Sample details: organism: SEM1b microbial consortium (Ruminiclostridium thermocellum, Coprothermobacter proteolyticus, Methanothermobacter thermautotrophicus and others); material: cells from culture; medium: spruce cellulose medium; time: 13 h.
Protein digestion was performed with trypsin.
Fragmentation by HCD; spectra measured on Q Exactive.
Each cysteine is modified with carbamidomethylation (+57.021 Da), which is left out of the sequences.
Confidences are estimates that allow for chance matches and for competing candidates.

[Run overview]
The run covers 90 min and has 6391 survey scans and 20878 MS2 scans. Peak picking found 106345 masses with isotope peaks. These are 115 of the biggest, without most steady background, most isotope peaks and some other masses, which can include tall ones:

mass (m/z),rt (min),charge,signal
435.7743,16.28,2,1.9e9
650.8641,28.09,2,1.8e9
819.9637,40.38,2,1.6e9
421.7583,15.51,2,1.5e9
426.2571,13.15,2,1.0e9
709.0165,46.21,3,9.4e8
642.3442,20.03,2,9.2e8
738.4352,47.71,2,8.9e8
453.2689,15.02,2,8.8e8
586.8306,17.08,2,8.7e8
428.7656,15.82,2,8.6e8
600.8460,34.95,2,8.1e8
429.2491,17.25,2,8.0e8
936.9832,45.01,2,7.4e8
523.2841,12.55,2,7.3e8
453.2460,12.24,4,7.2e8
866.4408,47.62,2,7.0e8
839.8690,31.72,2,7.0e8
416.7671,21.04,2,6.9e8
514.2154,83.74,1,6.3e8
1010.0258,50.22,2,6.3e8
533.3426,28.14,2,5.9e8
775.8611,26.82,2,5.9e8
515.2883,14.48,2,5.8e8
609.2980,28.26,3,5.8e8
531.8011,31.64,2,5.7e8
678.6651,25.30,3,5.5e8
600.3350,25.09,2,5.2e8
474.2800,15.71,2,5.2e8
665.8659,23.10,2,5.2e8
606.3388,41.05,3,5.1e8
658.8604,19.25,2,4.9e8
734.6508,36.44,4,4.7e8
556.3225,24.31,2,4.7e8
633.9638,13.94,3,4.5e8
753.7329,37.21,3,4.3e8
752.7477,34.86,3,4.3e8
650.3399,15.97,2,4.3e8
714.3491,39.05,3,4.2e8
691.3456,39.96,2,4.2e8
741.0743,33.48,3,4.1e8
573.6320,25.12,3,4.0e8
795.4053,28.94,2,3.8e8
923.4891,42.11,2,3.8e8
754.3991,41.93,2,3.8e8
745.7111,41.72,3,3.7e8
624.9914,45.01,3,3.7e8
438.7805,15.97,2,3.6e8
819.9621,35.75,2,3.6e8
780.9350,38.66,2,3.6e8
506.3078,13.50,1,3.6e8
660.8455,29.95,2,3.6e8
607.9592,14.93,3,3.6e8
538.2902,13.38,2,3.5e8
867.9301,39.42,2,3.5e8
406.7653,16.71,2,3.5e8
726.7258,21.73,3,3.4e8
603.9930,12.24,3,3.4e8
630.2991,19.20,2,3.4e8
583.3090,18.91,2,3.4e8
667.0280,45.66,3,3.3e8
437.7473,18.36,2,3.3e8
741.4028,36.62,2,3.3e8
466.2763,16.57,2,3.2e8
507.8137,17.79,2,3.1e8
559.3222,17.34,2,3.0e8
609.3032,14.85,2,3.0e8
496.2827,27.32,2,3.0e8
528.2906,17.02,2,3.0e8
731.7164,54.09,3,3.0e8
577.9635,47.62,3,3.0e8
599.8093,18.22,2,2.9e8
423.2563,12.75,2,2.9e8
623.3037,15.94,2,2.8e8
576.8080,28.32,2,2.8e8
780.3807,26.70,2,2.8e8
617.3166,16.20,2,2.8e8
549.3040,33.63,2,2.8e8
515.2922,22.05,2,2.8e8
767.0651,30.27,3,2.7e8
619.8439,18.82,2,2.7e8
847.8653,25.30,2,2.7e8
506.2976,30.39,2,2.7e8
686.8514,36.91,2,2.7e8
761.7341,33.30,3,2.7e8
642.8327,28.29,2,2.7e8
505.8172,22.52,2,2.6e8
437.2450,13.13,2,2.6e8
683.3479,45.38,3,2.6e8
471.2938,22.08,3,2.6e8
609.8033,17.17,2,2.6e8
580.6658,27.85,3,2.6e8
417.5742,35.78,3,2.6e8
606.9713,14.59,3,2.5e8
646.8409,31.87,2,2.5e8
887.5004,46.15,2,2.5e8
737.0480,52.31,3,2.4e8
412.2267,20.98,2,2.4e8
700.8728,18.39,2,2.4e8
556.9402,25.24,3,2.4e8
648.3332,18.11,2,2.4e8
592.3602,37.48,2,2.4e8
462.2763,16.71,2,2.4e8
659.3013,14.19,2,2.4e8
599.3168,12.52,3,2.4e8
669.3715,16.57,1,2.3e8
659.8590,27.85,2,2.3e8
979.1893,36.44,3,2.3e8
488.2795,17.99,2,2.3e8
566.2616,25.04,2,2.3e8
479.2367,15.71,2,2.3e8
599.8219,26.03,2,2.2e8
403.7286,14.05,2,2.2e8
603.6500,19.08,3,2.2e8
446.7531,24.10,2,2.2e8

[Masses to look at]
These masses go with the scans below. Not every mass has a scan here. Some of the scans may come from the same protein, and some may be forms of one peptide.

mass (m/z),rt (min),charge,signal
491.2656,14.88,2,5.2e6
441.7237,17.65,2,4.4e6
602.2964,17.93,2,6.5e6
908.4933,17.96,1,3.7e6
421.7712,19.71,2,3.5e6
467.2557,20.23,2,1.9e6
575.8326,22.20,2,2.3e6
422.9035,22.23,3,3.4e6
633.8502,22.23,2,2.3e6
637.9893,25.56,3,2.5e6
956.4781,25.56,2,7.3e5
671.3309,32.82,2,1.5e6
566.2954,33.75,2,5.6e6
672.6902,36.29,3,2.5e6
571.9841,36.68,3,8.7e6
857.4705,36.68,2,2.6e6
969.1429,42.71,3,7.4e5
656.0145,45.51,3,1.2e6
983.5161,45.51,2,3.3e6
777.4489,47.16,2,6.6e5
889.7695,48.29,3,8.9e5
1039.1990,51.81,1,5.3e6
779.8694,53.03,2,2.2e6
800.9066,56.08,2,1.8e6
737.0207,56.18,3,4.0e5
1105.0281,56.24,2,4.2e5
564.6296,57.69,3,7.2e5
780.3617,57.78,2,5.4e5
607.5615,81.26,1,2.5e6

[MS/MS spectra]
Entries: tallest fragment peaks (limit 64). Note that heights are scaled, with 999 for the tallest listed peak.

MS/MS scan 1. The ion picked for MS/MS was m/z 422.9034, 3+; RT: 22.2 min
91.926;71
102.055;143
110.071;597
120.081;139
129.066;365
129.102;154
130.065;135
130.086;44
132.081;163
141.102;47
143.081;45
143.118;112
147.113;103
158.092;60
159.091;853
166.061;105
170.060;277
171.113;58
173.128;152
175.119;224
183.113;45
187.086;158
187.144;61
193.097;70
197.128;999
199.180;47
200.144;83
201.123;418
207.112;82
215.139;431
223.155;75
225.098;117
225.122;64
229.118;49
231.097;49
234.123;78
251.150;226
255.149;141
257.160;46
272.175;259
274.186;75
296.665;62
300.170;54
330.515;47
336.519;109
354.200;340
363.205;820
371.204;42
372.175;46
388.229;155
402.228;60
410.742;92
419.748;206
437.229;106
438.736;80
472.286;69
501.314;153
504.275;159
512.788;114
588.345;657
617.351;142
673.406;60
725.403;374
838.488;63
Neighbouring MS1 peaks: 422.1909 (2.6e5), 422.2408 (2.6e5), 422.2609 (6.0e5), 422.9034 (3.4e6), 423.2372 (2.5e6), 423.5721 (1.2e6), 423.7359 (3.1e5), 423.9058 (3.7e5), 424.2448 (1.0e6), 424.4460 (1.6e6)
Peak annotations: 175.119 y1 | 274.186 y2 | 388.229 y3 | 501.314 y4 | 588.345 y5 | 725.403 y6 | 363.205 y6^2 | 838.488 y7 | 419.748 y7^2 | 512.788 y8^2 | 158.092 y1-17 | 257.160 y2-17 | 371.204 y3-17 | 354.200 y6-18^2 | 410.742 y7-18^2 | 504.275 y8-17^2 | 225.122 b2-18 | 102.055 a1 | 215.139 a2 | 173.128 int SL-28 | 183.113 int SL-18 | 201.123 int SL | 223.155 int LH-28 | 225.098 int HS | 251.150 int LH | 272.175 int IW-28 | 300.170 int IW | 437.229 int WLH | 110.071 immonium H | 159.091 immonium W
Candidate: EIWLHSLNVR
Estimated probability: 99%
Could also be: none in contention
From: CRISPR-associated RAMP protein Csx10 (Cthe_2053, A3DH31, Acetivibrio thermocellus)

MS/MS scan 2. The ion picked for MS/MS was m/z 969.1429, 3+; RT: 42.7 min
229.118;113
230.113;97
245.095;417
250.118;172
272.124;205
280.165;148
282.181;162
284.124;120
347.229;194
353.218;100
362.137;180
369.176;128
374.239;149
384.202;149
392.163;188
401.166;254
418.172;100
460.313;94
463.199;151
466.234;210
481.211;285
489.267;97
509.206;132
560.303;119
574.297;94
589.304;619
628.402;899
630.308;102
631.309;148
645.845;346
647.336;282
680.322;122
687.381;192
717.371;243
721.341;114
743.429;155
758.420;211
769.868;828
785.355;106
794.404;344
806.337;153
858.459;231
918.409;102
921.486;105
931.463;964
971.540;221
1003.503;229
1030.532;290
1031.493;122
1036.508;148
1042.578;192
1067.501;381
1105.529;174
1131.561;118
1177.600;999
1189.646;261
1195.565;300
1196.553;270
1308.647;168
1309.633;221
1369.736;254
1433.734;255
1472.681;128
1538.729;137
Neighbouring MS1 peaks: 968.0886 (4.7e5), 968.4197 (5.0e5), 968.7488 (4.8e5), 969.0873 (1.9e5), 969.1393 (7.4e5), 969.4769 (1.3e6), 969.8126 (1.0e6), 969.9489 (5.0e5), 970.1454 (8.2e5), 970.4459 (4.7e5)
Peak annotations: no ion series assigned
Candidate: unassigned

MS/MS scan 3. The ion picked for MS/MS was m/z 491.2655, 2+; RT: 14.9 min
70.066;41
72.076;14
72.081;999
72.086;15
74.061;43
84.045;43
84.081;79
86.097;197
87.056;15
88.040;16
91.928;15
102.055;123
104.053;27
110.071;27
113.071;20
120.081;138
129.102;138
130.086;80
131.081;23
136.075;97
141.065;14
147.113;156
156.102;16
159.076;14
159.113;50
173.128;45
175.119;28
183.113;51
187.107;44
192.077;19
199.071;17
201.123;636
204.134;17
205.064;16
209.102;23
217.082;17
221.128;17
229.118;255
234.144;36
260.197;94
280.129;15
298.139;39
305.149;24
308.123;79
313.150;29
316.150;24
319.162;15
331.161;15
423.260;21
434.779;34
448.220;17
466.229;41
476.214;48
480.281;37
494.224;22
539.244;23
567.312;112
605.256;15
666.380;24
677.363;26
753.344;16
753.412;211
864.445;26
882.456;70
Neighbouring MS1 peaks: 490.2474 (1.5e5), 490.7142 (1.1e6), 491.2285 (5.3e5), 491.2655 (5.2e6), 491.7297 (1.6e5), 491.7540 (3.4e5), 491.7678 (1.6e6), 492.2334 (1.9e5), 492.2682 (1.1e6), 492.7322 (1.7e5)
Peak annotations: 147.113 y1 | 260.197 y2 | 423.260 y3 | 480.281 y4 | 567.312 y5 | 666.380 y6 | 753.412 y7 | 882.456 y8 | 229.118 b2 | 316.150 b3 | 129.102 y1-18 | 130.086 y1-17 | 864.445 y8-18 | 298.139 b3-18 | 201.123 a2 | 159.113 int SV-28 | 187.107 int SV | 199.071 int ES-18 | 217.082 int ES | 308.123 int SGY | 331.161 int SVSG | 72.081 immonium V | 84.045 immonium E-18 | 84.081 immonium K-17 | 86.097 immonium L/I | 102.055 immonium E | 136.075 immonium Y
Candidate: VESVSGYIK
Estimated probability: 99%
Could also be: none in contention
From: CRISPR-associated RAMP protein Csx10 (Cthe_2053, A3DH31, Acetivibrio thermocellus)

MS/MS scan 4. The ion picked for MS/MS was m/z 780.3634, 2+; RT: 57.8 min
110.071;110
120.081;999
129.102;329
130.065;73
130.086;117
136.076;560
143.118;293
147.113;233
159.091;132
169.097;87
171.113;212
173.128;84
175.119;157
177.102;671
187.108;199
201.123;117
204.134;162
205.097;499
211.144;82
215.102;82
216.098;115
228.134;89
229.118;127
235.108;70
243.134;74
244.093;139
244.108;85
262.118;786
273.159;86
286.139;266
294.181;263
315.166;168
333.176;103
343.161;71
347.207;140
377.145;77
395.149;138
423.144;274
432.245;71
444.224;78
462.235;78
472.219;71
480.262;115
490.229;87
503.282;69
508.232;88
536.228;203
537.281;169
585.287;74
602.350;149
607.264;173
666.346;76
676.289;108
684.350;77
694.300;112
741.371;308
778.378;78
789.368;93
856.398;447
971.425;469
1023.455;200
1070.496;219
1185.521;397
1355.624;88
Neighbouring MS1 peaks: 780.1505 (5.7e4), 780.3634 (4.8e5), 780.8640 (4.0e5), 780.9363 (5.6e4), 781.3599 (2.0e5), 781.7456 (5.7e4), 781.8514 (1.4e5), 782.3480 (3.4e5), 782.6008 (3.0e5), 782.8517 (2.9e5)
Peak annotations: 147.113 y1 | 294.181 y2 | 480.262 y3 | 537.281 y4 | 684.350 y5 | 741.371 y6 | 856.398 y7 | 971.425 y8 | 1070.496 y9 | 1185.521 y10 | 1355.624 y12 | 205.097 b2 | 262.118 b3 | 490.229 b5 | 129.102 y1-18 | 130.086 y1-17 | 244.108 b3-18 | 472.219 b5-18 | 177.102 a2 | 462.235 a5 | 143.118 int GL-28 | 171.113 int GL | 187.108 int DV-28 | 201.123 int LD-28 | 215.102 int DV | 229.118 int LD | 286.139 int GLD | 377.145 int N(+0.98)GFG | 120.081 immonium F | 159.091 immonium W
Candidate: GFGLDVDN(+0.98)GFGWFK
Estimated probability: 99%
Could also be: none in contention
From: CRISPR-associated RAMP protein Csx10 (Cthe_2053, A3DH31, Acetivibrio thermocellus)

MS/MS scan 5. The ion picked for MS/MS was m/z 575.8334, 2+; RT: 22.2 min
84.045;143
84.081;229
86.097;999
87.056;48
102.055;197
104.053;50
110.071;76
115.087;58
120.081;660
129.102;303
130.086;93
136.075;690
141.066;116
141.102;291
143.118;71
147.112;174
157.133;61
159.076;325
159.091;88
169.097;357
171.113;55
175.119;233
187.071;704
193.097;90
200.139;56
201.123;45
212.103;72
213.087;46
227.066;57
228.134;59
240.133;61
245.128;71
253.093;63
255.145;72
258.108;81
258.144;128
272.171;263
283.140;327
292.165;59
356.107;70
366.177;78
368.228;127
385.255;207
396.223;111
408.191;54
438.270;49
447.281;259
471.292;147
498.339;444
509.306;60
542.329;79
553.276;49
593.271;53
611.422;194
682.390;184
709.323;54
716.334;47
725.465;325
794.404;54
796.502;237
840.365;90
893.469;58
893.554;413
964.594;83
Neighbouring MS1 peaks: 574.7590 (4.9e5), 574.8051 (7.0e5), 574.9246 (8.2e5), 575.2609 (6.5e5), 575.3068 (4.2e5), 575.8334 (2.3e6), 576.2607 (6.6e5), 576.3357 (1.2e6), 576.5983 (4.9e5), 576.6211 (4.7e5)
Peak annotations: 175.119 y1 | 272.171 y2 | 385.255 y3 | 498.339 y4 | 611.422 y5 | 725.465 y6 | 796.502 y7 | 893.554 y8 | 447.281 y8^2 | 964.594 y9 | 187.071 b2 | 258.108 b3 | 255.145 y2-17 | 368.228 y3-17 | 408.191 b5-18 | 159.076 a2 | 141.102 int AP-28 | 169.097 int AP | 200.139 int NI-28 | 228.134 int NI | 240.133 int APA | 283.140 int PAN | 396.223 int PANI | 509.306 int PANII | 84.045 immonium E-18 | 86.097 immonium L/I | 87.056 immonium N | 102.055 immonium E
Candidate: GEAPANIILPR
Estimated probability: 99%
Could also be: none in contention
From: 2,3-bisphosphoglycerate-independent phosphoglycerate mutase 1 (apgM1, O27628, Methanothermobacter thermautotrophicus)

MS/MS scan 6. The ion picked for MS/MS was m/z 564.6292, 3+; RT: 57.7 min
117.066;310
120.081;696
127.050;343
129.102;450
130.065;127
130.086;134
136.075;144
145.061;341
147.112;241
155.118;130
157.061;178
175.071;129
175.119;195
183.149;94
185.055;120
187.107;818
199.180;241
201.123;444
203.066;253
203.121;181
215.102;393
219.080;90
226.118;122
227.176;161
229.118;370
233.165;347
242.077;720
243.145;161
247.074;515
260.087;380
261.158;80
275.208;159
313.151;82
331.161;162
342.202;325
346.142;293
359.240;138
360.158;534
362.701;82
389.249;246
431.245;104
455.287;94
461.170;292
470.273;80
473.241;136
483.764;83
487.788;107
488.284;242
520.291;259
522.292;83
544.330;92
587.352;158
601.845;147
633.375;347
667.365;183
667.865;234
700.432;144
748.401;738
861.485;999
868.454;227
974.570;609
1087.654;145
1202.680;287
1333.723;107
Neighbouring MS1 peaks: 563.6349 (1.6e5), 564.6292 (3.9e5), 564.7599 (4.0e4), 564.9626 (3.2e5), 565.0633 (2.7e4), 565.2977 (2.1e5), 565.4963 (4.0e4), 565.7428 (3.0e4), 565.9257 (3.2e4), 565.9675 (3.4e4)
Peak annotations: 147.112 y1 | 275.208 y2 | 389.249 y3 | 520.291 y4 | 633.375 y5 | 748.401 y6 | 861.485 y7 | 431.245 y7^2 | 974.570 y8 | 487.788 y8^2 | 1087.654 y9 | 544.330 y9^2 | 1202.680 y10 | 601.845 y10^2 | 1333.723 y11 | 667.365 y11^2 | 145.061 b2 | 260.087 b3 | 129.102 y1-18 | 130.086 y1-17 | 127.050 b2-18 | 242.077 b3-18 | 117.066 a2 | 175.071 int SD-28 | 185.055 int SD-18 | 187.107 int DV-28 | 199.180 int IL-28 | 201.123 int DI-28 | 203.066 int SD | 215.102 int DV | 219.080 int MD-28 | 227.176 int IL | 229.118 int DI | 243.145 int NK | 247.074 int MD | 342.202 int DIL | 346.142 int DVM | 360.158 int MDI | 455.287 int DILL | 461.170 int DVMD | 473.241 int MDIL | 667.865 y11^2 M+1
Candidate: GSDVMDILLDLMNKK
Estimated probability: 99%
Could also be: none in contention
From: 2,3-bisphosphoglycerate-independent phosphoglycerate mutase 1 (apgM1, O27628, Methanothermobacter thermautotrophicus)

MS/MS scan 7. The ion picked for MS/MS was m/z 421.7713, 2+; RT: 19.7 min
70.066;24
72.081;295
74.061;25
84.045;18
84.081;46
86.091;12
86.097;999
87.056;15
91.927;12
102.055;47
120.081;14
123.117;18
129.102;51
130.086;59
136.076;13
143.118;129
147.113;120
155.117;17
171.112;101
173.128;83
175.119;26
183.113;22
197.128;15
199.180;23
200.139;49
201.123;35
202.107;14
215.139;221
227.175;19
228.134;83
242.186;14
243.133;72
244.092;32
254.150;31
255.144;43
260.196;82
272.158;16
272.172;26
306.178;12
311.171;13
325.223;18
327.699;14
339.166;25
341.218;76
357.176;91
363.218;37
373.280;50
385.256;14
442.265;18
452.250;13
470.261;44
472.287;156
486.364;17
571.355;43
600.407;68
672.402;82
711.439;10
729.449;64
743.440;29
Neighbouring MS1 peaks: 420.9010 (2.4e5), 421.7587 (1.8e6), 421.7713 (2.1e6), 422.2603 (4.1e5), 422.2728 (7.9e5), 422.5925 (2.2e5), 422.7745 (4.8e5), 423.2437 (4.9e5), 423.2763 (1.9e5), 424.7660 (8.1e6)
Peak annotations: 147.113 y1 | 260.196 y2 | 373.280 y3 | 486.364 y4 | 600.407 y5 | 729.449 y6 | 243.133 b2 | 357.176 b3 | 470.261 b4 | 129.102 y1-18 | 130.086 y1-17 | 242.186 y2-18 | 711.439 y6-18 | 339.166 b3-18 | 452.250 b4-18 | 215.139 a2 | 442.265 a4 | 199.180 int LL-28 | 200.139 int NL-28 | 227.175 int LL | 228.134 int NL | 244.092 int EN | 341.218 int NLL | 84.045 immonium E-18 | 84.081 immonium K-17 | 86.097 immonium L/I | 87.056 immonium N | 102.055 immonium E
Candidate: LENLLLK
Estimated probability: 99%
Could also be: none in contention
From: HAD superfamily (Subfamily IIIA) phosphatase, TIGR01668 (TEPIRE1_1532, F4LVI0, Tepidanaerobacter acetatoxydans)
Apparently also in the isolation window: VATVSLPR (2+), giving 171.112 b2 | 175.119 y1 | 272.158 b3 | 272.172 y2 | 385.256 y3 | 472.287 y4 | 571.355 y5 | 672.402 y6 | 743.440 y7

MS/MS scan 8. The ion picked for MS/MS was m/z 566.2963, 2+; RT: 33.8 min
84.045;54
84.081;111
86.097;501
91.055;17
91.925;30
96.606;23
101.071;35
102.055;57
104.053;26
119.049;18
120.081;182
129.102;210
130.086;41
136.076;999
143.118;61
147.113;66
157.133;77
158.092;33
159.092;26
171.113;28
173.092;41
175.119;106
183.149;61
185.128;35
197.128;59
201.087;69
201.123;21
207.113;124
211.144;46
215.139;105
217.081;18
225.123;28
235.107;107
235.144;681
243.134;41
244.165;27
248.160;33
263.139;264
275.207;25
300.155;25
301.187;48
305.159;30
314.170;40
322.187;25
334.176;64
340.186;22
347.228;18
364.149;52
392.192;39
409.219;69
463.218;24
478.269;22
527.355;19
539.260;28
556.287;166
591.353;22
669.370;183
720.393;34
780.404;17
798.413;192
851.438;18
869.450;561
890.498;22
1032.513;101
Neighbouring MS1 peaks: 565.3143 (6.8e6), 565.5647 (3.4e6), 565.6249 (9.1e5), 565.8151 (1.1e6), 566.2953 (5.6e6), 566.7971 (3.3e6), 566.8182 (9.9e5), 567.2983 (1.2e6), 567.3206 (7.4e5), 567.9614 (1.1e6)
Peak annotations: 175.119 y1 | 322.187 y2 | 409.219 y3 | 556.287 y4 | 669.370 y5 | 798.413 y6 | 869.450 y7 | 1032.513 y8 | 263.139 b2 | 334.176 b3 | 463.218 b4 | 158.092 y1-17 | 305.159 y2-17 | 392.192 y3-17 | 539.260 y4-17 | 780.404 y6-18 | 851.438 y7-18 | 235.144 a2 | 173.092 int AE-28 | 201.087 int AE | 207.113 int YA-28 | 215.139 int EI-28 | 225.123 int EI-18 | 235.107 int YA | 243.134 int EI | 314.170 int AEI | 364.149 int YAE | 84.045 immonium E-18 | 86.097 immonium L/I | 102.055 immonium E | 120.081 immonium F | 136.076 immonium Y
Candidate: VYAEIFSFR
Estimated probability: 99%
Could also be: none in contention
From: CRISPR-associated RAMP protein Csx10 (Cthe_2053, A3DH31, Acetivibrio thermocellus)

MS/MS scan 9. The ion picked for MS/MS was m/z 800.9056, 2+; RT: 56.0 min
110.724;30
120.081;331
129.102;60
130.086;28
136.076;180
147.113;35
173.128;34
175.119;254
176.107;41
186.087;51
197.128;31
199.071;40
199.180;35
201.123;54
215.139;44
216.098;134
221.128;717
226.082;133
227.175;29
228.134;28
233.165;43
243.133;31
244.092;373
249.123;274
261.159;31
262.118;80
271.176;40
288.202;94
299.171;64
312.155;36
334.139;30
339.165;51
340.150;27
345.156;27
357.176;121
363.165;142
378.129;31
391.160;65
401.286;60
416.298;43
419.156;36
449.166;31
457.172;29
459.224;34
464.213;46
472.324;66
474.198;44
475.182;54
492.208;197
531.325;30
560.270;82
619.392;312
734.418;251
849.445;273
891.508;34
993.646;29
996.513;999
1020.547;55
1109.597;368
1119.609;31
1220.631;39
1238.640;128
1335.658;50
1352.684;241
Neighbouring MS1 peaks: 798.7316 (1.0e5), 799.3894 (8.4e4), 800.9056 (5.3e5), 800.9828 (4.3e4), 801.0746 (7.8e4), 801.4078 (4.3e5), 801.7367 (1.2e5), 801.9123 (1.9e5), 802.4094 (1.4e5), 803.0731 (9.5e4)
Peak annotations: 175.119 y1 | 288.202 y2 | 401.286 y3 | 472.324 y4 | 619.392 y5 | 734.418 y6 | 849.445 y7 | 996.513 y8 | 1109.597 y9 | 1238.640 y10 | 1352.684 y11 | 249.123 b2 | 363.165 b3 | 492.208 b4 | 271.176 y2-17 | 1220.631 y10-18 | 1335.658 y11-17 | 345.156 b3-18 | 474.198 b4-18 | 475.182 b4-17 | 221.128 a2 | 464.213 a4 | 199.180 int LI-28 | 215.139 int EI-28 | 216.098 int NE-28 | 226.082 int NE-18 | 227.175 int LI | 233.165 int IF-28 | 243.133 int EI | 244.092 int NE | 261.159 int IF | 262.118 int FN | 334.139 int DFA | 339.165 int NEI-18 | 357.176 int NEI | 378.129 int FDD | 391.160 int FNE | 449.166 int DDFA | 120.081 immonium F
Candidate: TFNEIFDDFALIR
Estimated probability: 99%
Could also be: none in contention
From: CRISPR-associated RAMP protein Csx10 (Cthe_2053, A3DH31, Acetivibrio thermocellus)

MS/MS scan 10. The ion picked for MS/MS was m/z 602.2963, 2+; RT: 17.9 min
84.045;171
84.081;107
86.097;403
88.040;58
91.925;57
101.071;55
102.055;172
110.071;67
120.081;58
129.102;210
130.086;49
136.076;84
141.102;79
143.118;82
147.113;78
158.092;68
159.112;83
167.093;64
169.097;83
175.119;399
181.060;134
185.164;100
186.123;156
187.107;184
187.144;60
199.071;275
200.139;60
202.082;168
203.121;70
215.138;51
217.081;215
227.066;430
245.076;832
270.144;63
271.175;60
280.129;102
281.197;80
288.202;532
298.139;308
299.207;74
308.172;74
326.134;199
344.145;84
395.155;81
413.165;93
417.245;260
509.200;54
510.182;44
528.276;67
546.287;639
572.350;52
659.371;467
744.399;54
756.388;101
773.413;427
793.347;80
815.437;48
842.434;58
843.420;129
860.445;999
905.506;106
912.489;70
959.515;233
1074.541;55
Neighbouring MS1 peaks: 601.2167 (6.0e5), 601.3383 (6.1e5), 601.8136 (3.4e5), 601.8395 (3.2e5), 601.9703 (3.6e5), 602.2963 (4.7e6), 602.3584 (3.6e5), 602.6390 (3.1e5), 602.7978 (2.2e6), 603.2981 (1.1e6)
Peak annotations: 175.119 y1 | 288.202 y2 | 417.245 y3 | 546.287 y4 | 659.371 y5 | 773.413 y6 | 860.445 y7 | 959.515 y8 | 1074.541 y9 | 245.076 b2 | 344.145 b3 | 158.092 y1-17 | 271.175 y2-17 | 528.276 y4-18 | 756.388 y6-17 | 842.434 y7-18 | 843.420 y7-17 | 227.066 b2-18 | 326.134 b3-18 | 413.165 b4-18 | 102.055 a1 | 217.081 a2 | 159.112 int VS-28 | 169.097 int VS-18 | 187.107 int VS | 202.082 int SN | 84.045 immonium E-18 | 86.097 immonium L/I | 88.040 immonium D
Candidate: EDVSNIEELR
Estimated probability: 99%
Could also be: none in contention
From: CRISPR-associated RAMP protein Csx10 (Cthe_2053, A3DH31, Acetivibrio thermocellus)

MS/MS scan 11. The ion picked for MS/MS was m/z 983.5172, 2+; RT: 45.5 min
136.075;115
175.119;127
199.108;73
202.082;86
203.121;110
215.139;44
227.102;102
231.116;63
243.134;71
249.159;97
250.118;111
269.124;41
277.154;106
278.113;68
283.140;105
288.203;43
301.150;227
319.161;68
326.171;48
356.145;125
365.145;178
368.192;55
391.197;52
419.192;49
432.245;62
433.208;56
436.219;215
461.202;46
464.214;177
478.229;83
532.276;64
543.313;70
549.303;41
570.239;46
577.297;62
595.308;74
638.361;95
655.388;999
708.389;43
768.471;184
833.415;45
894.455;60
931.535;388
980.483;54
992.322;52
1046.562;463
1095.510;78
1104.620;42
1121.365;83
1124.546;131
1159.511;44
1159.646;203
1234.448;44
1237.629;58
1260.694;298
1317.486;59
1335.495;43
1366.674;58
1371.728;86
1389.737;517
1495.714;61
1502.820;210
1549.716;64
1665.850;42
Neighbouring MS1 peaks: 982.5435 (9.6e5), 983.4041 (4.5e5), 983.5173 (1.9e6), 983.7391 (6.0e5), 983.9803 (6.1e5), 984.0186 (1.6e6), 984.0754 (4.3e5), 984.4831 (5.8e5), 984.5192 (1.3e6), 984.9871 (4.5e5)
Peak annotations: 175.119 y1 | 288.203 y2 | 655.388 y6 | 768.471 y7 | 931.535 y8 | 1046.562 y9 | 1159.646 y10 | 1260.694 y11 | 1389.737 y12 | 1502.820 y13 | 301.150 b3 | 464.214 b4 | 577.297 b5 | 638.361 y6-17 | 1371.728 y12-18 | 283.140 b3-18 | 436.219 a4 | 549.303 a5 | 202.082 int SN | 215.139 int TL | 243.134 int IE | 249.159 int YI-28 | 250.118 int NY-28 | 269.124 int PGN | 277.154 int YI | 278.113 int NY | 365.145 int SNY | 368.192 int PGNV | 391.197 int NYI | 478.229 int SNYI | 136.075 immonium Y
Candidate: VSNYIETLDYIPGNVLR
Estimated probability: 99%
Could also be: none in contention
From: CRISPR-associated RAMP protein Csx10 (Cthe_2053, A3DH31, Acetivibrio thermocellus)
Apparently also in the isolation window: MVAGLEEITEGELYIGDK (2+), giving 231.116 b2 | 319.161 y3 | 432.245 y4 | 595.308 y5 | 708.389 y6 | 894.455 y8 | 1124.546 y10 | 1237.629 y11 | 1366.674 y12 | 1495.714 y13

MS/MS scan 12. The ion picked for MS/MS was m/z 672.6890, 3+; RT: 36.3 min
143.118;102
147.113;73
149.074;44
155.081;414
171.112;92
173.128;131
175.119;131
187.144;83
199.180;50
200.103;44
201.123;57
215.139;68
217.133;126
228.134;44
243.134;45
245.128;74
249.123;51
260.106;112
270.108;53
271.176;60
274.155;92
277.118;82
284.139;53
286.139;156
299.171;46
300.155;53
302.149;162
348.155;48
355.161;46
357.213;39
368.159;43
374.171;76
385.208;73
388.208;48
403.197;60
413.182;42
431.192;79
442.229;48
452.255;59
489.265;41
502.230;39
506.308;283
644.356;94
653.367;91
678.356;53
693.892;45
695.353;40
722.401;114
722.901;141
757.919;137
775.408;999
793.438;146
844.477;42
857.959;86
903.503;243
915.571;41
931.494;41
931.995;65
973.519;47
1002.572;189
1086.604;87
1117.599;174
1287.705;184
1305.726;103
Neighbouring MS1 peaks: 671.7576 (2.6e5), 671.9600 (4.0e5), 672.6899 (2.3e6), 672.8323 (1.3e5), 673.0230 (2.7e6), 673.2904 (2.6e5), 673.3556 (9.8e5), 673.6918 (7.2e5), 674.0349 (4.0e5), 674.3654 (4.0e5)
Peak annotations: 175.119 y1 | 506.308 y4 | 678.356 y6 | 775.408 y7 | 388.208 y7^2 | 903.503 y8 | 452.255 y8^2 | 1002.572 y9 | 1117.599 y10 | 1287.705 y12 | 644.356 y12^2 | 693.892 y13^2 | 722.401 y14^2 | 757.919 y15^2 | 793.438 y16^2 | 857.959 y17^2 | 931.494 y18^2 | 155.081 b2 | 302.149 b3 | 431.192 b4 | 502.230 b5 | 284.139 b3-18 | 413.182 b4-18 | 274.155 a3 | 403.197 a4 | 143.118 int GL-28 | 171.112 int GL | 200.103 int AAG | 217.133 int PF-28 | 228.134 int AGV | 245.128 int PF | 249.123 int FE-28 | 270.108 int PGD | 277.118 int FE | 286.139 int GLD | 299.171 int AAGV | 300.155 int DIA | 348.155 int FEA | 374.171 int PFE | 385.208 int VGLD | 722.901 y14^2 M+1 | 931.995 y18^2 M+1
Candidate: GPFEAAGVGLDVKPGDIAFR
Estimated probability: 99%
Could also be: none in contention
From: 2,3-bisphosphoglycerate-independent phosphoglycerate mutase 1 (apgM1, O27628, Methanothermobacter thermautotrophicus)

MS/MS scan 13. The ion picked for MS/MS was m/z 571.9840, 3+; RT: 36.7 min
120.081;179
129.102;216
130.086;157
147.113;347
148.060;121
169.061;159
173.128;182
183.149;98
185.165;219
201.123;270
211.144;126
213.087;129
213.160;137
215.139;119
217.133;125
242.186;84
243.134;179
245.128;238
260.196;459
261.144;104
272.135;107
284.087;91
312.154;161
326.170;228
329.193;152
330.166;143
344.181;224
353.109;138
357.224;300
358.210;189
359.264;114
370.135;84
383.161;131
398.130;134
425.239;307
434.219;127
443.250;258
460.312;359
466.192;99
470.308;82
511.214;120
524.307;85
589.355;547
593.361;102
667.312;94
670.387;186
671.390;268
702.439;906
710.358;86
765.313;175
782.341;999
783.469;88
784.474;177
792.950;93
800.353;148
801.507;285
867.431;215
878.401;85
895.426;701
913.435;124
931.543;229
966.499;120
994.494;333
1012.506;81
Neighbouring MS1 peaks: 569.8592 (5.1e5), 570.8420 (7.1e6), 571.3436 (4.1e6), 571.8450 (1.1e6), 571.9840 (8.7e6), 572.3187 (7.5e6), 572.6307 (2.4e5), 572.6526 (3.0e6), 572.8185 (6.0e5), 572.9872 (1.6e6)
Peak annotations: 147.113 y1 | 260.196 y2 | 359.264 y3 | 460.312 y4 | 589.355 y5 | 702.439 y6 | 801.507 y7 | 593.361 y10^2 | 792.950 y14^2 | 800.353 b7 | 913.435 b8 | 1012.506 b9 | 129.102 y1-18 | 130.086 y1-17 | 242.186 y2-18 | 784.474 y7-17 | 169.061 b2-18 | 284.087 b3-18 | 398.130 b4-18 | 511.214 b5-18 | 667.312 b6-18 | 782.341 b7-18 | 895.426 b8-18 | 994.494 b9-18 | 173.128 int TV-28 | 185.165 int IV-28 | 201.123 int TV | 213.160 int IV | 215.139 int IE-28 | 243.134 int IE | 272.135 int RD | 312.154 int ETV-18 | 326.170 int IET-18 | 330.166 int ETV | 344.181 int IET | 443.250 int VIET
Candidate: EGDNIRDIVIETVLK
Estimated probability: 99%
Could also be: none in contention
From: Coenzyme F420:L-glutamate ligase-like domain-containing protein (Cst_c10080, L7VNG7, Thermoclostridium stercorarium)

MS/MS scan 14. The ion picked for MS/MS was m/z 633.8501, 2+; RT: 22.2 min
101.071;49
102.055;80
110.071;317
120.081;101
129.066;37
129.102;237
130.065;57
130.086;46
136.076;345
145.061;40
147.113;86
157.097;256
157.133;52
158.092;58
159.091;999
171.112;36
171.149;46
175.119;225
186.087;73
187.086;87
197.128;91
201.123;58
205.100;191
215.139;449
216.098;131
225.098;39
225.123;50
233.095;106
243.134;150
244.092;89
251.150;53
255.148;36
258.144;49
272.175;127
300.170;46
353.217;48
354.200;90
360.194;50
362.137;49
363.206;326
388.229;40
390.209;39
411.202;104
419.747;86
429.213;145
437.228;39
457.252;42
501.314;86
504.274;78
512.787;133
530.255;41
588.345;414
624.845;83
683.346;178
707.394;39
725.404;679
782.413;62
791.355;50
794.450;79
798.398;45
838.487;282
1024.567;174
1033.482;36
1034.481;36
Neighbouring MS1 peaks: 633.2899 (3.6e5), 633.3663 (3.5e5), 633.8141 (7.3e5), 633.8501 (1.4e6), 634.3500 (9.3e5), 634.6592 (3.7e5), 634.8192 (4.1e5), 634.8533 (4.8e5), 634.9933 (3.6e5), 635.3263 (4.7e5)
The same neutral mass as scan 1, in a different charge state and at about the same time. Recurring here: scan 1's y3, y4, y5, y6, y6^2, y7, y7^2 and y8^2.
Peak annotations: 175.119 y1 | 388.229 y3 | 501.314 y4 | 588.345 y5 | 725.404 y6 | 363.206 y6^2 | 838.487 y7 | 419.747 y7^2 | 1024.567 y8 | 512.787 y8^2 | 243.134 b2 | 429.213 b3 | 158.092 y1-17 | 707.394 y6-18 | 354.200 y6-18^2 | 504.274 y8-17^2 | 225.123 b2-18 | 411.202 b3-18 | 102.055 a1 | 215.139 a2 | 624.845 precursor-18^2 | 201.123 int SL | 225.098 int HS | 251.150 int LH | 272.175 int IW-28 | 300.170 int IW | 437.228 int WLH | 110.071 immonium H | 159.091 immonium W
Candidate: EIWLHSLNVR
Estimated probability: 99%
Could also be: none in contention
From: CRISPR-associated RAMP protein Csx10 (Cthe_2053, A3DH31, Acetivibrio thermocellus)

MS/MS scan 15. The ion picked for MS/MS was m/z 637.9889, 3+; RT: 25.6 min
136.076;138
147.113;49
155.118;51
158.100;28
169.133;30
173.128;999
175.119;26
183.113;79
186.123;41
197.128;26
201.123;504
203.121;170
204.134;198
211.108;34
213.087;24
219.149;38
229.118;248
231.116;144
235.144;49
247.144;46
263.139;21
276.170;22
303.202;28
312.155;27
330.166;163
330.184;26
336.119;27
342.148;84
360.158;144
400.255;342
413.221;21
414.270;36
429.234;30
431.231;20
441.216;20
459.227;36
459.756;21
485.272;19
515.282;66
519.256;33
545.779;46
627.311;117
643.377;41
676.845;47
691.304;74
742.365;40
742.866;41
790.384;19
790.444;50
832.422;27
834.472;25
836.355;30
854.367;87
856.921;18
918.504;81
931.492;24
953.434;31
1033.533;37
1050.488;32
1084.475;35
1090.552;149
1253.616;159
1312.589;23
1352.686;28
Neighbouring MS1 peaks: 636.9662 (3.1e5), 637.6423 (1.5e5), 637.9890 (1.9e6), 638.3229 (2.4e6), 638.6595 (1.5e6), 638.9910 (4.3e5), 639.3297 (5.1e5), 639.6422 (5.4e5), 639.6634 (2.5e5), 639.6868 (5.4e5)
Peak annotations: 147.113 y1 | 204.134 y2 | 303.202 y3 | 400.255 y4 | 515.282 y5 | 643.377 y6 | 790.444 y7 | 918.504 y9 | 459.756 y9^2 | 1033.533 y10 | 1090.552 y11 | 545.779 y11^2 | 1253.616 y12 | 627.311 y12^2 | 1352.686 y13 | 676.845 y13^2 | 742.365 y14^2 | 201.123 b2 | 330.166 b3 | 429.234 b4 | 186.123 y2-18 | 183.113 b2-18 | 312.155 b3-18 | 173.128 a2 | 169.133 int PV-28 | 197.128 int PV | 203.121 int VM-28 | 211.108 int VE-18 | 213.087 int DP | 229.118 int VE | 231.116 int VM | 235.144 int VY-28 | 263.139 int VY | 276.170 int FK | 330.184 int VMV | 336.119 int YGD | 342.148 int EVM-18 | 360.158 int EVM | 459.227 int VEVM | 136.076 immonium Y | 742.866 y14^2 M+1
Candidate: TVEVMVYGDGAFKDPVGK
Estimated probability: 99%
Could also be: none in contention
From: Coenzyme F420:L-glutamate ligase-like domain-containing protein (Cst_c10080, L7VNG7, Thermoclostridium stercorarium)

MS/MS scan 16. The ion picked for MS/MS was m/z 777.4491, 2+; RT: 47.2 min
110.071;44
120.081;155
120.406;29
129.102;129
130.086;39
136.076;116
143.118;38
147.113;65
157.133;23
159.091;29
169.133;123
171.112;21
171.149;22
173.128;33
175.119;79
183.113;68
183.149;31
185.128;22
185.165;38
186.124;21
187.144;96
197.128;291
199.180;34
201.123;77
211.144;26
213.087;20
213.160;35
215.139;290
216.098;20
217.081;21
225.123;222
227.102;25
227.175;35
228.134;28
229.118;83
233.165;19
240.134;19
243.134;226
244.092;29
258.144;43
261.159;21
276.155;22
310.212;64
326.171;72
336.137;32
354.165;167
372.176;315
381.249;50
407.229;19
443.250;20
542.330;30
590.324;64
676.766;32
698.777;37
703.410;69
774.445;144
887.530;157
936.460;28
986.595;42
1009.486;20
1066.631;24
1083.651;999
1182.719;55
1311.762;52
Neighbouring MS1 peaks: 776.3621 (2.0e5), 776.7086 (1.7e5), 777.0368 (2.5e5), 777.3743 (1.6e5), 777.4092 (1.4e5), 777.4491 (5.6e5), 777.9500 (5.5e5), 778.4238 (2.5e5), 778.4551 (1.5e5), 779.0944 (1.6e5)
Peak annotations: 175.119 y1 | 590.324 y5 | 703.410 y6 | 774.445 y7 | 887.530 y8 | 986.595 y9 | 1083.651 y10 | 542.330 y10^2 | 1182.719 y11 | 1311.762 y12 | 243.134 b2 | 372.176 b3 | 1066.631 y10-17 | 225.123 b2-18 | 354.165 b3-18 | 215.139 a2 | 157.133 int IA-28 | 169.133 int VP-28 | 173.128 int LS-28 | 183.113 int LS-18 | 185.128 int IA | 185.165 int VI-28 | 197.128 int VP | 201.123 int LS | 213.160 int VI | 216.098 int SQ | 229.118 int EV | 310.212 int PVI | 326.171 int EVP | 381.249 int PVIA
Candidate: ELEVPVIALSQLSR
Estimated probability: 99%
Could also be: none in contention
From: Replicative DNA helicase (dnaC, L7VSU2, Thermoclostridium stercorarium)

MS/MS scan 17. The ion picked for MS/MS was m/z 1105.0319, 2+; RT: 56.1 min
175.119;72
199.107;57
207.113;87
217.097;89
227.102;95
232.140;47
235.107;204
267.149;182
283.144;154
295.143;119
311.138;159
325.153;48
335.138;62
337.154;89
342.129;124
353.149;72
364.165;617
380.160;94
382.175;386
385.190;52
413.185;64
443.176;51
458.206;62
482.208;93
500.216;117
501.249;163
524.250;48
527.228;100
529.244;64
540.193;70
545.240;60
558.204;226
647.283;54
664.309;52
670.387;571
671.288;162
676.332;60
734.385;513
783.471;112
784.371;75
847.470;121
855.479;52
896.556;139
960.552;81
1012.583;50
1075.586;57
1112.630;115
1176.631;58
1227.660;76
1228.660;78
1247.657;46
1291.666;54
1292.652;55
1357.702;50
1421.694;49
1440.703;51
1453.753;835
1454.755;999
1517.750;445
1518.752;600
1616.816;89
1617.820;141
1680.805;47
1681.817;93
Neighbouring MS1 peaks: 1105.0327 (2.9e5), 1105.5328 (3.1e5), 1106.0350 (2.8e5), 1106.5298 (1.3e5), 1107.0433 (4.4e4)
Peak annotations: 175.119 y1 | 524.250 y4 | 734.385 y6 | 847.470 y7 | 960.552 y8 | 1075.586 y9 | 1176.631 y10 | 1291.666 y11 | 1517.750 y13 | 1680.805 y14 | 235.107 b2 | 382.175 b3 | 529.244 b4 | 670.387 y6-64 | 783.471 y7-64 | 896.556 y8-64 | 1112.630 y10-64 | 1227.660 y11-64 | 1453.753 y13-64 | 1616.816 y14-64 | 217.097 b2-18 | 364.165 b3-18 | 207.113 a2 | 501.249 a4 | 342.129 int PED | 443.176 int PEDT | 458.206 int FFY | 545.240 int SFFY | 558.204 int PEDTD | 671.288 int PEDTDI | 1228.660 y11-64 M+1 | 1454.755 y13-64 M+1 | 1518.752 y13 M+1 | 1617.820 y14-64 M+1 | 1681.817 y14 M+1
Candidate: FSFFYPEDTDIIPLTTM(+15.99)R
Estimated probability: 99%
Could also be: none in contention
From: CRISPR-associated RAMP protein Csx10 (Cthe_2053, A3DH31, Acetivibrio thermocellus)

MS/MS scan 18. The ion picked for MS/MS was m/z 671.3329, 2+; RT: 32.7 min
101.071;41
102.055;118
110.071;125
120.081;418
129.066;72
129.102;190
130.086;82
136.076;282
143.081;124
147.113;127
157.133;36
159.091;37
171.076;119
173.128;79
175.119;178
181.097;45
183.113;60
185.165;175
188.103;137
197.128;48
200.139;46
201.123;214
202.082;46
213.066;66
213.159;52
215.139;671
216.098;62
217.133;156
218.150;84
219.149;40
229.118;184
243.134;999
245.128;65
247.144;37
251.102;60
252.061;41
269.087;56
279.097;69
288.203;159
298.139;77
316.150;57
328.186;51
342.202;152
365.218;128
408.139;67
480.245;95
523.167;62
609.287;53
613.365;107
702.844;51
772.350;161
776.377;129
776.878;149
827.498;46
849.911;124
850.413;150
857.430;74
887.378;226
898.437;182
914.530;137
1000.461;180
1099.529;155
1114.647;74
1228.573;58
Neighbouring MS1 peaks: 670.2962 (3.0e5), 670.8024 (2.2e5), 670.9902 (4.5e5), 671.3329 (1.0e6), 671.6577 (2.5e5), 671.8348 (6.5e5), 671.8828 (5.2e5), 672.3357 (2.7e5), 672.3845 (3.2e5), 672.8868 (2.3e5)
Peak annotations: 147.113 y1 | 218.150 y2 | 365.218 y3 | 480.245 y4 | 609.287 y5 | 772.350 y6 | 887.378 y7 | 1000.461 y8 | 1099.529 y9 | 1228.573 y10 | 243.134 b2 | 342.202 b3 | 129.102 y1-18 | 130.086 y1-17 | 200.139 y2-18 | 201.123 y2-17 | 215.139 a2 | 185.165 int VI-28 | 213.159 int VI | 229.118 int EV | 251.102 int DY-28 | 279.097 int DY | 328.186 int VID | 408.139 int DYE | 523.167 int DYED | 102.055 immonium E | 120.081 immonium F | 136.076 immonium Y
Candidate: IEVIDYEDFAK
Estimated probability: 99%
Could also be: none in contention
From: Pyruvate:ferredoxin oxidoreductase (nifJ1, L7VLU8, Thermoclostridium stercorarium)

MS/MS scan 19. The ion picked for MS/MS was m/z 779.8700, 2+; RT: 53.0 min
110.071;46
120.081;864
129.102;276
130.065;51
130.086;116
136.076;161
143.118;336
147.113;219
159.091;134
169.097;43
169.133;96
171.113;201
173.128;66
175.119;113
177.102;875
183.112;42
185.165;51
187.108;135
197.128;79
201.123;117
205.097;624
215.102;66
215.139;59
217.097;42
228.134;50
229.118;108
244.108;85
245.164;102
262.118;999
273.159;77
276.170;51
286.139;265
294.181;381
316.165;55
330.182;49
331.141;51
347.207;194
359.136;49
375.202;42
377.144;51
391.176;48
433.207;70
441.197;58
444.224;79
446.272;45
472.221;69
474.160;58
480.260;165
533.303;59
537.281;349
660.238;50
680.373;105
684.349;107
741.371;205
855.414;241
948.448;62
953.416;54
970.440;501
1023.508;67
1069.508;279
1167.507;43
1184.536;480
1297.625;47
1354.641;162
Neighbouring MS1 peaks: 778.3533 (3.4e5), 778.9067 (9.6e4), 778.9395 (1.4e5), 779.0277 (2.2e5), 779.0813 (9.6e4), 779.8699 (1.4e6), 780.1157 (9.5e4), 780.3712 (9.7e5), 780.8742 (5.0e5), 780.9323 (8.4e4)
Against scan 4, the neutral mass is about 0.99 Da lighter. Shared peaks include scan 4's b2, b3, y1, y2, y3, y4, y5 and y6. Moved by the same mass: scan 4's y7 to 855.414, y8 to 970.440, y9 to 1069.508, y10 to 1184.536, y12 to 1354.641.
Peak annotations: 147.113 y1 | 294.181 y2 | 480.260 y3 | 537.281 y4 | 684.349 y5 | 741.371 y6 | 855.414 y7 | 970.440 y8 | 1069.508 y9 | 1184.536 y10 | 1297.625 y11 | 1354.641 y12 | 205.097 b2 | 262.118 b3 | 375.202 b4 | 129.102 y1-18 | 130.086 y1-17 | 276.170 y2-18 | 953.416 y8-17 | 1167.507 y10-17 | 244.108 b3-18 | 472.221 b5-18 | 177.102 a2 | 347.207 a4 | 143.118 int GL-28 | 171.113 int GL | 187.108 int DV-28 | 201.123 int LD-28 | 215.102 int DV | 229.118 int LD | 286.139 int GLD | 391.176 int FGW | 433.207 int FGLD | 120.081 immonium F | 159.091 immonium W
Candidate: GFGLDVDNGFGWFK
Estimated probability: 99%
Could also be: none in contention
From: CRISPR-associated RAMP protein Csx10 (Cthe_2053, A3DH31, Acetivibrio thermocellus)

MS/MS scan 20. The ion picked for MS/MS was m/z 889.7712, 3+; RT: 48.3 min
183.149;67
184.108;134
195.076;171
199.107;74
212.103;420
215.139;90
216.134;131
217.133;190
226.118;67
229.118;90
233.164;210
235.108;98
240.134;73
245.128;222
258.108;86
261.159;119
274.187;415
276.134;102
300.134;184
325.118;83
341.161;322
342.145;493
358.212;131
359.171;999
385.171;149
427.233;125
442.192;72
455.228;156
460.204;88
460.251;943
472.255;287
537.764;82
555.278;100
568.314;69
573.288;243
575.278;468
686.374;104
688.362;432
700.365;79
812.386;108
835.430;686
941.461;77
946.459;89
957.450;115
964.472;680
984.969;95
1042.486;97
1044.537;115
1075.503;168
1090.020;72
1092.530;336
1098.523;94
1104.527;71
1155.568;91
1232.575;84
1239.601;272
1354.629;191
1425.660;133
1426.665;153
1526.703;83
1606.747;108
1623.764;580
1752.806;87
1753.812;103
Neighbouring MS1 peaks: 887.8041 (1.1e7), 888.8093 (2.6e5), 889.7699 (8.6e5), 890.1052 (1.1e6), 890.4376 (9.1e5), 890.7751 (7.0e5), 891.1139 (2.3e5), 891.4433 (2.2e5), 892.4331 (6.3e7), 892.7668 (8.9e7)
Peak annotations: 274.187 y2 | 460.251 y4 | 575.278 y5 | 688.362 y6 | 835.430 y7 | 964.472 y8 | 1092.530 y9 | 1239.601 y10 | 1354.629 y11 | 1425.660 y12 | 1526.703 y13 | 1623.764 y14 | 812.386 y14^2 | 1752.806 y15 | 1098.523 y19^2 | 212.103 b2 | 359.171 b3 | 472.255 b4 | 700.365 b6 | 1044.537 b9 | 1104.527 b19^2 | 946.459 y8-18 | 1075.503 y9-17 | 537.764 y9-18^2 | 1606.747 y14-17 | 1090.020 y19-17^2 | 195.076 b2-17 | 341.161 b3-18 | 342.145 b3-17 | 455.228 b4-17 | 568.314 b5-17 | 184.108 a2 | 199.107 int PT | 216.134 int SK | 217.133 int PF-28 | 229.118 int LD | 233.164 int FI-28 | 245.128 int PF | 258.108 int QE | 261.159 int FI | 276.134 int FQ | 358.212 int PFI | 385.171 int PTAD | 460.204 int DSKE | 1426.665 y12 M+1 | 1753.812 y15 M+1
Candidate: NPFILDSKEPTADFQEFLDGEVR
Estimated probability: 99%
Could also be: none in contention
From: Pyruvate:ferredoxin oxidoreductase (nifJ1, L7VLU8, Thermoclostridium stercorarium)

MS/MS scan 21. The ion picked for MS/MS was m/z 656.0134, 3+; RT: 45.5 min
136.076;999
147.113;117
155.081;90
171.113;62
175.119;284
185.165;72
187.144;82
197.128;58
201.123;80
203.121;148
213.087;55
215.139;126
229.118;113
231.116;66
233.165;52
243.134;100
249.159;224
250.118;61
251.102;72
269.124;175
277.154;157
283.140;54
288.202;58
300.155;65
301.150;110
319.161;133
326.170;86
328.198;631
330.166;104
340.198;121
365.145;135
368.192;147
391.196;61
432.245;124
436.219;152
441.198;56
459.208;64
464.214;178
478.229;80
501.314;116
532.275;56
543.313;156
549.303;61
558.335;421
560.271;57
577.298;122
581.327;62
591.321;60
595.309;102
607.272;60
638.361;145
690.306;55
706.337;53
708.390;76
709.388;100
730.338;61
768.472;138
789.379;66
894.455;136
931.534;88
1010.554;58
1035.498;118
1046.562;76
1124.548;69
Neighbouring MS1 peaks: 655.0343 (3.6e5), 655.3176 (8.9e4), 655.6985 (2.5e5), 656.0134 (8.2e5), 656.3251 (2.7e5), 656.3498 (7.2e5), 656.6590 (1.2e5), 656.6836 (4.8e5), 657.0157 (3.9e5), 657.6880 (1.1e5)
The same neutral mass as scan 11, at another charge and at about the same time. The peaks in common include scan 11's b3, b4, b5, y1, y2, y7, y8 and y9.
Peak annotations: 175.119 y1 | 288.202 y2 | 501.314 y4 | 558.335 y5 | 328.198 y6^2 | 768.472 y7 | 931.534 y8 | 1046.562 y9 | 301.150 b3 | 464.214 b4 | 577.298 b5 | 706.337 b6 | 1035.498 b9 | 638.361 y6-17 | 283.140 b3-18 | 560.271 b5-17 | 789.379 b7-18 | 436.219 a4 | 549.303 a5 | 155.081 int PG | 187.144 int TL-28 | 197.128 int TL-18 | 201.123 int LD-28 | 215.139 int TL | 229.118 int LD | 243.134 int IE | 249.159 int YI-28 | 269.124 int PGN | 277.154 int YI | 330.166 int TLD | 365.145 int SNY | 368.192 int PGNV | 391.196 int NYI | 459.208 int ETLD | 478.229 int SNYI | 136.076 immonium Y
Candidate: VSNYIETLDYIPGNVLR
Estimated probability: 99%
Could also be: none in contention
From: CRISPR-associated RAMP protein Csx10 (Cthe_2053, A3DH31, Acetivibrio thermocellus)

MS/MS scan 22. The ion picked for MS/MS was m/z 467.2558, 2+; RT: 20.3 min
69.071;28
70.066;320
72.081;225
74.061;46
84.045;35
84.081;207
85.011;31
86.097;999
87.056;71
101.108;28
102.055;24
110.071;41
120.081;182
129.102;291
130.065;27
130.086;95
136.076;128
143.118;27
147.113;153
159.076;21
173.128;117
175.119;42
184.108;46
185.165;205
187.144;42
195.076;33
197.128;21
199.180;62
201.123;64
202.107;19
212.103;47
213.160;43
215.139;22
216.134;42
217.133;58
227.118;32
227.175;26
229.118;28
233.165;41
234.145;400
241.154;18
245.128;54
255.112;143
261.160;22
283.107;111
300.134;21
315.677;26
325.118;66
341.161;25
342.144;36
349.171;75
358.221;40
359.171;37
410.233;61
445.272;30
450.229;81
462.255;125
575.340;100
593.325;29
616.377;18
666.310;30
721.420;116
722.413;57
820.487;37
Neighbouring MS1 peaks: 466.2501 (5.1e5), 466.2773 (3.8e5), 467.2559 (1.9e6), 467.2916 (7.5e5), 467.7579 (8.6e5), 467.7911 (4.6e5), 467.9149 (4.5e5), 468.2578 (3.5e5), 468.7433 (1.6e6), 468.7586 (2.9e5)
Peak annotations: 147.113 y1 | 234.145 y2 | 349.171 y3 | 462.255 y4 | 575.340 y5 | 722.413 y6 | 410.233 y7^2 | 212.103 b2 | 359.171 b3 | 129.102 y1-18 | 130.086 y1-17 | 216.134 y2-18 | 195.076 b2-17 | 341.161 b3-18 | 342.144 b3-17 | 87.056 a1 | 184.108 a2 | 199.180 int IL-28 | 201.123 int LD-28 | 217.133 int PF-28 | 227.175 int IL | 229.118 int LD | 233.165 int FI-28 | 245.128 int PF | 261.160 int FI | 70.066 immonium P | 84.081 immonium K-17 | 86.097 immonium L/I | 101.108 immonium K | 120.081 immonium F
Candidate: NPFILDSK
Estimated probability: 99%
Could also be: none in contention
From: Pyruvate:ferredoxin oxidoreductase (nifJ1, L7VLU8, Thermoclostridium stercorarium)

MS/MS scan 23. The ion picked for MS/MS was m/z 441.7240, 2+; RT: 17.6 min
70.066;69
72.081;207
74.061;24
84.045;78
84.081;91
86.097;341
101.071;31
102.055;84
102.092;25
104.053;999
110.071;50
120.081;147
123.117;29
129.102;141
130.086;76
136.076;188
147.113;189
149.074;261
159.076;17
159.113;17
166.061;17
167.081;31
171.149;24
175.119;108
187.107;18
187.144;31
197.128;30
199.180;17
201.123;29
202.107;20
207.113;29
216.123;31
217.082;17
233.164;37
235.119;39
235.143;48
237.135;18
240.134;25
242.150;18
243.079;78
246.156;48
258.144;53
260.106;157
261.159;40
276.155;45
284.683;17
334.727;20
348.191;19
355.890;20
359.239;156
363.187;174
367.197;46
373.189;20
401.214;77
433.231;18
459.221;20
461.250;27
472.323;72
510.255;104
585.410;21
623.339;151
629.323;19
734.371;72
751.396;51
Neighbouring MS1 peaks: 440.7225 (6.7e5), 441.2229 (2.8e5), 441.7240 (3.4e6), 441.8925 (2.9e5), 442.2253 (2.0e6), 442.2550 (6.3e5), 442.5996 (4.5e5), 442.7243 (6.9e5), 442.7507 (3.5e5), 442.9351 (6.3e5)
Peak annotations: 147.113 y1 | 276.155 y2 | 363.187 y3 | 510.255 y4 | 623.339 y5 | 751.396 y6 | 260.106 b2 | 373.189 b3 | 129.102 y1-18 | 130.086 y1-17 | 258.144 y2-18 | 734.371 y6-17 | 367.197 y6-18^2 | 243.079 b2-17 | 217.082 int SE | 233.164 int LF-28 | 242.150 int QL | 261.159 int LF | 348.191 int LFS | 84.045 immonium E-18 | 84.081 immonium K-17 | 86.097 immonium L/I | 101.071 immonium Q | 102.055 immonium E | 104.053 immonium M | 120.081 immonium F
Candidate: MQLFSEK
Estimated probability: 99%
Could also be: none in contention
From: CRISPR-associated RAMP protein Csx10 (Cthe_2053, A3DH31, Acetivibrio thermocellus)

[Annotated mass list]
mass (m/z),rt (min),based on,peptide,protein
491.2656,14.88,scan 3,VESVSGYIK,CRISPR-associated RAMP protein Csx10 (A3DH31)
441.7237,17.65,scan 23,MQLFSEK,CRISPR-associated RAMP protein Csx10 (A3DH31)
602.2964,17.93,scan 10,EDVSNIEELR,CRISPR-associated RAMP protein Csx10 (A3DH31)
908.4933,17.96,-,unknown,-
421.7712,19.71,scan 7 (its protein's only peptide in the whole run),LENLLLK,"HAD superfamily (Subfamily IIIA) phosphatase, TIGR01668 (F4LVI0) (rests on one peptide)"
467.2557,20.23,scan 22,NPFILDSK,nifJ1
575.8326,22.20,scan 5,GEAPANIILPR,apgM1
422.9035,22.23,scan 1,EIWLHSLNVR,CRISPR-associated RAMP protein Csx10 (A3DH31)
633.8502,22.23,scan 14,EIWLHSLNVR,CRISPR-associated RAMP protein Csx10 (A3DH31)
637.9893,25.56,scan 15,TVEVMVYGDGAFKDPVGK,Coenzyme F420:L-glutamate ligase-like domain-containing protein (L7VNG7)
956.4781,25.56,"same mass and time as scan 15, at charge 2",TVEVMVYGDGAFKDPVGK,Coenzyme F420:L-glutamate ligase-like domain-containing protein (L7VNG7)
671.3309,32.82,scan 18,IEVIDYEDFAK,nifJ1
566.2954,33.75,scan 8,VYAEIFSFR,CRISPR-associated RAMP protein Csx10 (A3DH31)
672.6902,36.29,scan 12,GPFEAAGVGLDVKPGDIAFR,apgM1
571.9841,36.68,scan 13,EGDNIRDIVIETVLK,Coenzyme F420:L-glutamate ligase-like domain-containing protein (L7VNG7)
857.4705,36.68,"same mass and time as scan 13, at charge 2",EGDNIRDIVIETVLK,Coenzyme F420:L-glutamate ligase-like domain-containing protein (L7VNG7)
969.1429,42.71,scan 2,unknown,-
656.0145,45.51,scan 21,VSNYIETLDYIPGNVLR,CRISPR-associated RAMP protein Csx10 (A3DH31)
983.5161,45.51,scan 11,VSNYIETLDYIPGNVLR,CRISPR-associated RAMP protein Csx10 (A3DH31)
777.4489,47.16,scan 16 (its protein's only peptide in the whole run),ELEVPVIALSQLSR,dnaC (rests on one peptide)
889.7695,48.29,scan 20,NPFILDSKEPTADFQEFLDGEVR,nifJ1
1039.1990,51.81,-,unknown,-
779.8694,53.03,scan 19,GFGLDVDNGFGWFK,CRISPR-associated RAMP protein Csx10 (A3DH31)
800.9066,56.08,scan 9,TFNEIFDDFALIR,CRISPR-associated RAMP protein Csx10 (A3DH31)
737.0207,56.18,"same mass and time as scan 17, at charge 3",FSFFYPEDTDIIPLTTM(+15.99)R,CRISPR-associated RAMP protein Csx10 (A3DH31)
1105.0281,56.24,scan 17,FSFFYPEDTDIIPLTTM(+15.99)R,CRISPR-associated RAMP protein Csx10 (A3DH31)
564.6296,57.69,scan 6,GSDVMDILLDLMNKK,apgM1
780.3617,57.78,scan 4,GFGLDVDN(+0.98)GFGWFK,CRISPR-associated RAMP protein Csx10 (A3DH31)
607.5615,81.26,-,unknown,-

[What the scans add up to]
- Scans 1, 3, 4, 8, 9, 10, 11, 14, 17, 19, 21 and 23: 9 peptides of CRISPR-associated RAMP protein Csx10 (Cthe_2053, A3DH31, Acetivibrio thermocellus). These scans cover residues 31-47, 103-120, 152-160, 216-225, 267-273, 320-329, 342-350 and 381-407 of its 415 residues.
- Scans 5, 6 and 12: 3 peptides of 2,3-bisphosphoglycerate-independent phosphoglycerate mutase 1 (apgM1, O27628, Methanothermobacter thermautotrophicus). These scans cover residues 76-95, 217-227 and 390-404 of its 409 residues.
- Scans 13 and 15: 2 peptides of Coenzyme F420:L-glutamate ligase-like domain-containing protein (Cst_c10080, L7VNG7, Thermoclostridium stercorarium). These scans cover residues 19-33 and 275-292 of its 396 residues.
- Scans 18, 20 and 22: 3 peptides of Pyruvate:ferredoxin oxidoreductase (nifJ1, L7VLU8, Thermoclostridium stercorarium). These scans cover residues 184-194 and 1119-1141 of its 1177 residues.